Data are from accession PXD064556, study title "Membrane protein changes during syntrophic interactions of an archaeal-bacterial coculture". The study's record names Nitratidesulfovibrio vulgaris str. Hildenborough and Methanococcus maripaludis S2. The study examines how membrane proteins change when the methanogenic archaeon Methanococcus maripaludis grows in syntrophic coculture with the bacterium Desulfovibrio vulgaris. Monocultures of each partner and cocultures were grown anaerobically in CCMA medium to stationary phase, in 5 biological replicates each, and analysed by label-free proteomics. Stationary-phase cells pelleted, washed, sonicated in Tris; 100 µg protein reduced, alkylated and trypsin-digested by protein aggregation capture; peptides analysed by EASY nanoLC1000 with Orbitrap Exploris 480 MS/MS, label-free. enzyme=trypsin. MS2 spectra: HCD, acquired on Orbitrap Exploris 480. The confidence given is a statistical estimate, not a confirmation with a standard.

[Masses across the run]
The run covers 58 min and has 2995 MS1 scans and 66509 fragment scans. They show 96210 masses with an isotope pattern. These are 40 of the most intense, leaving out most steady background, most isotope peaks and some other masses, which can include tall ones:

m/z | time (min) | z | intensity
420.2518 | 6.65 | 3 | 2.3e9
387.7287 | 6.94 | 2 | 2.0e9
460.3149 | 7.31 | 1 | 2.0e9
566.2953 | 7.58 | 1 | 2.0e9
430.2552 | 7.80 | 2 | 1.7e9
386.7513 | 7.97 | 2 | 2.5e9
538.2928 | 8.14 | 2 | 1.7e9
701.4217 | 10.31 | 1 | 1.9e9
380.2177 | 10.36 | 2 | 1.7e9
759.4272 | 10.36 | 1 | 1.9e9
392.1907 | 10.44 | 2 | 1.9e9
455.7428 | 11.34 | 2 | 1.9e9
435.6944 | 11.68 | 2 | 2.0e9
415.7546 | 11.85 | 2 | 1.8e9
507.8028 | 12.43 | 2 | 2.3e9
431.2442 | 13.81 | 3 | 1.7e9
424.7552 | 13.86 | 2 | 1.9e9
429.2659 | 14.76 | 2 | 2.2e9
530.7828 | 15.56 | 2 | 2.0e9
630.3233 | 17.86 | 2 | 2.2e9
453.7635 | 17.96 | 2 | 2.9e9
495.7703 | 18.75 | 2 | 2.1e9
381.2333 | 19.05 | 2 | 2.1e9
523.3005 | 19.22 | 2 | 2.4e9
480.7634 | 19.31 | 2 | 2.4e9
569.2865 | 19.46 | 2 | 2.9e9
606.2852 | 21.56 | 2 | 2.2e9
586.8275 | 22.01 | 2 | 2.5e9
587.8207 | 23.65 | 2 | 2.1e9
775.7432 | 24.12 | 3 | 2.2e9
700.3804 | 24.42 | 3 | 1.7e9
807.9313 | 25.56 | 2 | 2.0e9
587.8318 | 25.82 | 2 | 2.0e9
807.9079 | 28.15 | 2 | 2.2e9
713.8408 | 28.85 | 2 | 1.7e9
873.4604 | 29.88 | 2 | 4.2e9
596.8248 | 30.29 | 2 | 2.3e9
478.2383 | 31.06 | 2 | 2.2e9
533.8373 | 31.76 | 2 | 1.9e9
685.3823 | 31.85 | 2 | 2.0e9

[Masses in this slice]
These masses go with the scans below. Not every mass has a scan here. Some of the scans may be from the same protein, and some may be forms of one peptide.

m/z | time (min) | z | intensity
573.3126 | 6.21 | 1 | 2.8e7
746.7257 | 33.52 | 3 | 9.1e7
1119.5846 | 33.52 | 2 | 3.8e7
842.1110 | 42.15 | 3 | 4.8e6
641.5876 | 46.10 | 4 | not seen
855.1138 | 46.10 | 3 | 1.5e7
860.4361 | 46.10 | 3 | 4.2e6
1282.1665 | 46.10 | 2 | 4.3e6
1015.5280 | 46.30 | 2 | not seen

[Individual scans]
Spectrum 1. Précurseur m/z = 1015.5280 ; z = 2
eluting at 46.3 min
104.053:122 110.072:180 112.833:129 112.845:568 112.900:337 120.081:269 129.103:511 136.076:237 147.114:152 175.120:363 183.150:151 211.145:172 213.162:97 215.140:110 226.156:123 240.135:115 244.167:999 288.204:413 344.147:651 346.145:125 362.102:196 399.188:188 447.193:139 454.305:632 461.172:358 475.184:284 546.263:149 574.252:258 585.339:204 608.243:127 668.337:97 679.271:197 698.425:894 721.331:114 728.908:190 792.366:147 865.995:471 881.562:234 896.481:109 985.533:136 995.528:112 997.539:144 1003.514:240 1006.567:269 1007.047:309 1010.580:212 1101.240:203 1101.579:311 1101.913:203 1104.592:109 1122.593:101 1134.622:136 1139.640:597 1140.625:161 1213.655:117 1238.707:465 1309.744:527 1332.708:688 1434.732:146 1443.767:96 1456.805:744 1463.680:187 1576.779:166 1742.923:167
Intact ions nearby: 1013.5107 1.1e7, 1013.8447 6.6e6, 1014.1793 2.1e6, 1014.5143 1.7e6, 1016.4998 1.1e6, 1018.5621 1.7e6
Fragment matches:
104.053: imm(M)
120.081: imm(F)
129.103: y1-18
147.114: y1
183.150: int IP-28
211.145: int IP
226.156: y2-18
244.167: y2
344.147: b3
346.145: int DMV
362.102: int DDM
447.193: a4
454.305: y4
461.172: int DDMV
475.184: b4
546.263: a5
574.252: b5
721.331: b6
728.908: y13(2+)
792.366: b7
881.562: y8
1010.580: y9
1122.593: y10-17
1139.640: y10
1238.707: y11
1309.744: y12
1456.805: y13
1463.680: b13
1576.779: b14
Best hit: IDDMVFAVEEGKEIPLPK
Probability: 0.99
Protein: F420-dependent methylenetetrahydromethanopterin dehydrogenase (mtd, Q6M099, Methanococcus maripaludis)

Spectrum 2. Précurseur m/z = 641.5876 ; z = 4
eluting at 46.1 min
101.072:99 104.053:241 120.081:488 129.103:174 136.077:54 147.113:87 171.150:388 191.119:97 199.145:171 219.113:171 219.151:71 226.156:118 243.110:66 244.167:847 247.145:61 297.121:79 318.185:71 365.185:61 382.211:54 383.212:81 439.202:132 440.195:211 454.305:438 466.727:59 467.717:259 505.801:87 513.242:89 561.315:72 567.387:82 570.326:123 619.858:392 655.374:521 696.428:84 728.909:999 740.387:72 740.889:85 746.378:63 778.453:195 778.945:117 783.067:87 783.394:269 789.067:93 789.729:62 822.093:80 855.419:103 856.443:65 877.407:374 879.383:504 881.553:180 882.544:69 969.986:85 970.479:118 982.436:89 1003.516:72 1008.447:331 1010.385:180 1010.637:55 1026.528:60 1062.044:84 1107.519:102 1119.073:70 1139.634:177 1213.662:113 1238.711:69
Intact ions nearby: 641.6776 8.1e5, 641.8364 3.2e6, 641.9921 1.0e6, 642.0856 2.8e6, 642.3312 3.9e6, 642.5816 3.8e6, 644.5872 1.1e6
Relative to scan 1, the neutral mass is about 533.28 Da heavier. Shared peaks include that scan's y1, y2, y4, y8, y10, y11 and y13(2+). Moved by the same mass: that scan's b3 to 877.407 (b8 here), b4 to 1008.447 (b9 here), b5 to 1107.519 (b10 here).
Fragment matches:
101.072: imm(Q)
104.053: imm(M)
120.081: imm(F)
129.103: y1-18
147.113: y1
171.150: a2
191.119: int FA-28
199.145: b2
219.113: int FA
219.151: int VF-28
226.156: y2-18
243.110: int QN
244.167: y2
247.145: int VF
318.185: int VFA
454.305: y4
505.801: y9(2+)
561.315: y10-18(2+)
567.387: y5
570.326: y10(2+)
619.858: y11(2+)
655.374: y12(2+)
696.428: y6
728.909: y13(2+)
740.387: b7
746.378: y20(3+)
778.453: y14(2+)
789.067: y21(3+)
822.093: y22(3+)
877.407: b8
881.553: y8
969.986: y17(2+)
970.479: y17(2+) isotope
1008.447: b9
1026.528: y18(2+)
1062.044: y19(2+)
1107.519: b10
1119.073: y20(2+)
1139.634: y10
1238.711: y11
Best hit: VVQNAIDDMVFAVEEGKEIPLPK, carrying a sodium ion in place of a proton (+21.982 Da) at an undetermined site
Probability: 0.90
Protein: F420-dependent methylenetetrahydromethanopterin dehydrogenase (mtd, Q6M099, Methanococcus maripaludis)

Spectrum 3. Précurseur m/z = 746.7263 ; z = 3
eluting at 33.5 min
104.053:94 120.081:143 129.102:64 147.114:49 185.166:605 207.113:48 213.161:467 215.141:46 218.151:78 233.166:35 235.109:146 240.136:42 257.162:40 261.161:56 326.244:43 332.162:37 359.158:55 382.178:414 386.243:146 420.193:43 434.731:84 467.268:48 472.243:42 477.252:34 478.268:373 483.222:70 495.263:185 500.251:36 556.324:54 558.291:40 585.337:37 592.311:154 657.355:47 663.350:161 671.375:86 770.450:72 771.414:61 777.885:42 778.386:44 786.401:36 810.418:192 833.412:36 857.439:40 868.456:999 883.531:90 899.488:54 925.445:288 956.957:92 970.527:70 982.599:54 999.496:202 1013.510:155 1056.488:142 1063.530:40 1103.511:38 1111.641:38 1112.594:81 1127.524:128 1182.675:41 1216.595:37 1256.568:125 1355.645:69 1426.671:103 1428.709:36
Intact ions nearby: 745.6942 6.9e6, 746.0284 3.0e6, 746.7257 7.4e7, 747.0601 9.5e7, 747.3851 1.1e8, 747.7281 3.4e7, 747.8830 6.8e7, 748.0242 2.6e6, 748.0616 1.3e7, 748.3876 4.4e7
Fragment matches:
104.053: imm(M)
120.081: imm(F)
129.102: y1-18
147.114: y1
185.166: a2
213.161: b2
215.141: int IT
218.151: y2
257.162: int QK
326.244: b3
332.162: int PYA
359.158: int TEQ
472.243: int ITEQ
478.268: y4
592.311: y5
663.350: y6
777.885: y14(2+)
778.386: y14(2+) isotope
810.418: y7
833.412: y15-17(2+)
883.531: b8
925.445: y8
956.957: y17(2+)
982.599: b9
1013.510: y18(2+)
1056.488: y9
1111.641: b10
1127.524: y10
1182.675: b11
1256.568: y11
1355.645: y12
1426.671: y13
Best hit: IVITEQKAVEAMDFANPYAK
Probability: 0.99
Protein: F420-dependent methylenetetrahydromethanopterin dehydrogenase (mtd, Q6M099, Methanococcus maripaludis)
Apparently also in the isolation window: SFFLMPGEAQPAAK/2 at m/z 747.38, with b2 235.109, b3 382.178, y4 386.243, b4 495.263, y6 585.337, y9 868.456, y10 999.496

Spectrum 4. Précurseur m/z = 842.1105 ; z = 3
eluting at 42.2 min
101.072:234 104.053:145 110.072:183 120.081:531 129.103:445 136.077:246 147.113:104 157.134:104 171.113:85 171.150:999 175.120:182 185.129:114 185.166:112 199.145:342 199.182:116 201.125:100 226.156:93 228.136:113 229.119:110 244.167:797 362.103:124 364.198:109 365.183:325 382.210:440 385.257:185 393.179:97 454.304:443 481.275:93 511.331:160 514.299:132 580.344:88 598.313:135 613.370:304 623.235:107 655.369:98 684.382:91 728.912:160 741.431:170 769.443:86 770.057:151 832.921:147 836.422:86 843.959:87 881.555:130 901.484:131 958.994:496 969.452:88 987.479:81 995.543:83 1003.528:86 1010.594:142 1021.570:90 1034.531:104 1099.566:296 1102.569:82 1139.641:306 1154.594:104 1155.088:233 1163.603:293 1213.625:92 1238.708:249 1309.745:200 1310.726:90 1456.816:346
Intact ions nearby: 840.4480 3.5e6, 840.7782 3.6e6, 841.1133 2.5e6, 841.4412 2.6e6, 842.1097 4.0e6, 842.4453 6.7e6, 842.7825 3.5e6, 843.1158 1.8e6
Compared with scan 2, the neutral mass is about 39.01 Da lighter. Recurring here: that scan's y1, y2, y4, y8, y10, y11, y12(2+) and y13(2+). Shifted by that mass, divided by the ion's charge: scan 2's b9 to 969.452, y20(2+) to 1099.566.
Fragment matches:
101.072: imm(Q)
104.053: imm(M)
120.081: imm(F)
129.103: y1-18
147.113: y1
157.134: int AI-28
171.113: int AV
171.150: a2
185.129: int AI
199.145: b2
201.125: int ID-28
226.156: y2-18
228.136: int VQ
229.119: int ID
244.167: y2
362.103: int DDM
454.304: y4
655.369: y12(2+)
728.912: y13(2+)
769.443: y14-18(2+)
836.422: parent-17(3+)
843.959: y15(2+)
881.555: y8
901.484: y16(2+)
958.994: y17(2+)
969.452: b9
1010.594: y9
1099.566: y20(2+)
1139.641: y10
1154.594: y21-18(2+)
1155.088: y21-17(2+)
1163.603: y21(2+)
1238.708: y11
1309.745: y12
1456.816: y13
Best hit: VVQN[-17.0265]AIDDMVFAVEEGKEIPLPK
Probability: 0.70
Protein: F420-dependent methylenetetrahydromethanopterin dehydrogenase (mtd, Q6M099, Methanococcus maripaludis), if the peptide is right

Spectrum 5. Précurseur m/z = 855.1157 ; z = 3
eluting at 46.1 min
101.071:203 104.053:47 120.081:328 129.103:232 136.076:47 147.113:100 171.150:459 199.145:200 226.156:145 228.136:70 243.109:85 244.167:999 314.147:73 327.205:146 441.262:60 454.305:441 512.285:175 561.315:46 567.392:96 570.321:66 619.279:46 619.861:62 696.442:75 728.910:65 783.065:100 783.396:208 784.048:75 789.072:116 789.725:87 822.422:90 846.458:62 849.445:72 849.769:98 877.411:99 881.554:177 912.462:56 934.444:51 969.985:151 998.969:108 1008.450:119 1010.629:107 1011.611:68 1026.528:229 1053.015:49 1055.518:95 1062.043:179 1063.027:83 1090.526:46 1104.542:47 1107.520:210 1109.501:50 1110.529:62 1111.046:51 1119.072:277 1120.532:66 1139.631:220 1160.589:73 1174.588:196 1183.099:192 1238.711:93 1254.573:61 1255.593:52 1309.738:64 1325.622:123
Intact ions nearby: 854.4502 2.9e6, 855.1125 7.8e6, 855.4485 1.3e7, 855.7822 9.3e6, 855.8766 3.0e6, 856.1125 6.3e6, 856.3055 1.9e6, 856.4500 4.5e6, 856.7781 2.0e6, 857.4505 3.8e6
The same neutral mass as scan 2, in a different charge state and at about the same time. The peaks in common include scan 2's y11, y11(2+), y13(2+), y17(2+), y18(2+), y19(2+), y20(2+) and y21(3+).
Fragment matches:
101.071: imm(Q)
104.053: imm(M)
120.081: imm(F)
129.103: y1-18
147.113: y1
171.150: a2
199.145: b2
226.156: y2-18
228.136: int VQ
243.109: int QN
244.167: y2
314.147: int QNA
327.205: b3
454.305: y4
512.285: b5
561.315: y10-18(2+)
567.392: y5
570.321: y10(2+)
619.861: y11(2+)
696.442: y6
728.910: y13(2+)
789.072: y21(3+)
849.445: parent-17(3+)
877.411: b8
881.554: y8
912.462: y16(2+)
934.444: b17(2+)
969.985: y17(2+)
998.969: b18(2+)
1008.450: b9
1026.528: y18(2+)
1055.518: b19(2+)
1062.043: y19(2+)
1107.520: b10
1119.072: y20(2+)
1139.631: y10
1160.589: b21(2+)
1174.588: y21-17(2+)
1183.099: y21(2+)
1238.711: y11
1254.573: b11
1309.738: y12
1325.622: b12
Best hit: VVQNAIDDMVFAVEEGKEIPLPK + a sodium ion in place of a proton (+21.982 Da) (site open)
Probability: 0.90
Protein: F420-dependent methylenetetrahydromethanopterin dehydrogenase (mtd, Q6M099, Methanococcus maripaludis)

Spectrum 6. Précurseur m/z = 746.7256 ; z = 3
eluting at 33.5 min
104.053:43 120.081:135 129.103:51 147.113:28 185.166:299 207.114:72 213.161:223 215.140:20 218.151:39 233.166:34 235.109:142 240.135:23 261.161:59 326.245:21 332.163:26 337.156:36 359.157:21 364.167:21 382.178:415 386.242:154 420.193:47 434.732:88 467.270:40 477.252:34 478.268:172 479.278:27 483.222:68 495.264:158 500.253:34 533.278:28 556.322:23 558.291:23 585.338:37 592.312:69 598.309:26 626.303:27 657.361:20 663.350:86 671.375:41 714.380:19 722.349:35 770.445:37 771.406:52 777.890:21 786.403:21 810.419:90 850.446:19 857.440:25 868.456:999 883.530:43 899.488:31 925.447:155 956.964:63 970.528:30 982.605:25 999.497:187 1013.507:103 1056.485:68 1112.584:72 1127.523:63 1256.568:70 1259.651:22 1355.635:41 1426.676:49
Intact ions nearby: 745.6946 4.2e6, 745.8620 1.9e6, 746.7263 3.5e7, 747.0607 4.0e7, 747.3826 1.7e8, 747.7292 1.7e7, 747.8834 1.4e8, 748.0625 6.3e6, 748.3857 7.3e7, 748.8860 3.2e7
The same precursor as scan 3 and at about the same time. The peaks in common include scan 3's y9, y10, y11, y12, y13, y14(2+), y17(2+) and y18(2+).
Fragment matches:
104.053: imm(M)
120.081: imm(F)
129.103: y1-18
147.113: y1
185.166: a2
213.161: b2
218.151: y2
326.245: b3
332.163: int PYA
359.157: int TEQ
478.268: y4
556.322: b10(2+)
592.312: y5
657.361: b12(2+)
663.350: y6
777.890: y14(2+)
810.419: y7
883.530: b8
925.447: y8
956.964: y17(2+)
982.605: b9
1013.507: y18(2+)
1056.485: y9
1127.523: y10
1256.568: y11
1355.635: y12
1426.676: y13
Best hit: IVITEQKAVEAMDFANPYAK
Probability: 0.99
Protein: F420-dependent methylenetetrahydromethanopterin dehydrogenase (mtd, Q6M099, Methanococcus maripaludis)
Apparently also in the isolation window: SFFLMPGEAQPAAK/2 at m/z 747.38, with b2 235.109, b3 382.178, y4 386.242, b4 495.264, y6 585.338, b5 626.303, y7 714.380, y8 771.406, y9 868.456, y10 999.497, y11 1112.584, y12 1259.651

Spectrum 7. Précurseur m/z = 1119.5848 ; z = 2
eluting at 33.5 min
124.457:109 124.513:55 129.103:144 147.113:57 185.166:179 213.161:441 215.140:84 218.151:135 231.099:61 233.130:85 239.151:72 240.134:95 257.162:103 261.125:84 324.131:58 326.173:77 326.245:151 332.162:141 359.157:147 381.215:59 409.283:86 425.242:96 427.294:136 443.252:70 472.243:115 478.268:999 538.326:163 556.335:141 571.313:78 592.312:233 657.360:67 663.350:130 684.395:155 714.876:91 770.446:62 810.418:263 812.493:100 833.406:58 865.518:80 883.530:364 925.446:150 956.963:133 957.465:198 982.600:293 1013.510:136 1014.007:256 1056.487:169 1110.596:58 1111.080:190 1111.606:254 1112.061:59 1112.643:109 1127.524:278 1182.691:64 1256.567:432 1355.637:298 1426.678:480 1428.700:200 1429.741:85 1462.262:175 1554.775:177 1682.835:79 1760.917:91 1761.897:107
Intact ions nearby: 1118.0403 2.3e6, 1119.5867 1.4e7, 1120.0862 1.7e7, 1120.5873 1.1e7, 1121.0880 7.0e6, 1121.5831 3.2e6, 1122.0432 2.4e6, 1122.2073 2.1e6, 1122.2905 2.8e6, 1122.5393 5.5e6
Same neutral mass as scan 6, in a different charge state and at about the same time. Recurring here: scan 6's y8, y9, y10, y11, y12, y13, y17(2+) and y18(2+).
Fragment matches:
129.103: y1-18
147.113: y1
185.166: a2
213.161: b2
215.140: int IT
218.151: y2
231.099: int TE
233.130: int PY-28
257.162: int QK
261.125: int PY
326.245: b3
332.162: int PYA
359.157: int TEQ
381.215: y3
409.283: b4-18
427.294: b4
443.252: int VITE
472.243: int ITEQ
478.268: y4
538.326: b5-18
556.335: b5
592.312: y5
657.360: b12(2+)
663.350: y6
684.395: b6
714.876: b13(2+)
810.418: y7
812.493: b7
833.406: y15-17(2+)
865.518: b8-18
883.530: b8
925.446: y8
956.963: y17(2+)
957.465: y17(2+) isotope
982.600: b9
1013.510: y18(2+)
1014.007: y18(2+) isotope
1056.487: y9
1127.524: y10
1256.567: y11
1355.637: y12
1426.678: y13
1554.775: y14
1682.835: y15
Best hit: IVITEQKAVEAMDFANPYAK
Probability: 0.99
Protein: F420-dependent methylenetetrahydromethanopterin dehydrogenase (mtd, Q6M099, Methanococcus maripaludis)

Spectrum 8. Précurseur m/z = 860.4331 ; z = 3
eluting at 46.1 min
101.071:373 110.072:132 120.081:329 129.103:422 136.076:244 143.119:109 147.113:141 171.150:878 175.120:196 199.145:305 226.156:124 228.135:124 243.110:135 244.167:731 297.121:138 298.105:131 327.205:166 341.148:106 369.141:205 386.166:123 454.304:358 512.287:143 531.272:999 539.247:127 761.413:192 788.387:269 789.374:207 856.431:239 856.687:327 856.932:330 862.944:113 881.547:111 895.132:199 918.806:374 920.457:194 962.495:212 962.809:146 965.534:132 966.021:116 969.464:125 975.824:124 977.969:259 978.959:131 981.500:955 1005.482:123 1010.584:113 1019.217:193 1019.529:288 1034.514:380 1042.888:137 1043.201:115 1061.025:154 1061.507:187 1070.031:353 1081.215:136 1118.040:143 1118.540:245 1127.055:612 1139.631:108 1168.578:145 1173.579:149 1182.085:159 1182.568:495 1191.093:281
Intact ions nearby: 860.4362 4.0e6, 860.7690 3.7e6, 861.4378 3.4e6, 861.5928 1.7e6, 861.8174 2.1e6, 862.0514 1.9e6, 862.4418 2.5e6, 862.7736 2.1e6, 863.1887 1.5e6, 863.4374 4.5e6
Relative to scan 5, the neutral mass is about 15.95 Da heavier. Shared peaks include scan 5's b2, b3, b5, y1, y2, y4, y8 and y10. Shifted by that mass, divided by the ion's charge: scan 5's b21(2+) to 1168.578, y16(2+) to 920.457, y17(2+) to 977.969, y18(2+) to 1034.514, y19(2+) to 1070.031.
Fragment matches:
101.071: imm(Q)
120.081: imm(F)
129.103: y1-18
147.113: y1
171.150: a2
199.145: b2
226.156: y2-18
228.135: int VQ
243.110: int QN
244.167: y2
327.205: b3
454.304: y4
512.287: b5
881.547: y8
920.457: y16(2+)
969.464: y17-17(2+)
977.969: y17(2+)
1010.584: y9
1034.514: y18(2+)
1061.025: y19-18(2+)
1061.507: y19-17(2+)
1070.031: y19(2+)
1118.040: y20-18(2+)
1118.540: y20-17(2+)
1127.055: y20(2+)
1139.631: y10
1168.578: b21(2+)
1182.085: y21-18(2+)
1182.568: y21-17(2+)
1191.093: y21(2+)
Best hit: VVQNAIDDMVFAVEEGKEIPLPK plus a calcium ion in place of two protons (+37.947 Da), site not determined
Probability: 0.90
Protein: F420-dependent methylenetetrahydromethanopterin dehydrogenase (mtd, Q6M099, Methanococcus maripaludis)

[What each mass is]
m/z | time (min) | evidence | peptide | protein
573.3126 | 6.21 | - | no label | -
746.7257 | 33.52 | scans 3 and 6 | IVITEQKAVEAMDFANPYAK | mtd
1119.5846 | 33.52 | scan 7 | IVITEQKAVEAMDFANPYAK | mtd
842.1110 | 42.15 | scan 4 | VVQN[-17.0265]AIDDMVFAVEEGKEIPLPK (uncertain) | mtd, if the peptide is right
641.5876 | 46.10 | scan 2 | VVQNAIDDMVFAVEEGKEIPLPK with a sodium ion in place of a proton (+21.982 Da); the site is not settled | mtd
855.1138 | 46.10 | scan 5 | VVQNAIDDMVFAVEEGKEIPLPK plus a sodium ion in place of a proton (+21.982 Da), site not determined | mtd
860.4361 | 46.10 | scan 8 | VVQNAIDDMVFAVEEGKEIPLPK plus a calcium ion in place of two protons (+37.947 Da), site not determined | mtd
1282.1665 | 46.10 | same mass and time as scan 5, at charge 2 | VVQNAIDDMVFAVEEGKEIPLPK and a sodium ion in place of a proton (+21.982 Da), position not fixed by the fragments | mtd
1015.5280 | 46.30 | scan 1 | IDDMVFAVEEGKEIPLPK | mtd

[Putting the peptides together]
- Scans 1, 2, 3, 5, 6, 7 and 8: 3 peptides of F420-dependent methylenetetrahydromethanopterin dehydrogenase (mtd, Q6M099, Methanococcus maripaludis). These scans cover residues 152-194 of its 277 residues. Scan 4 may belong here too.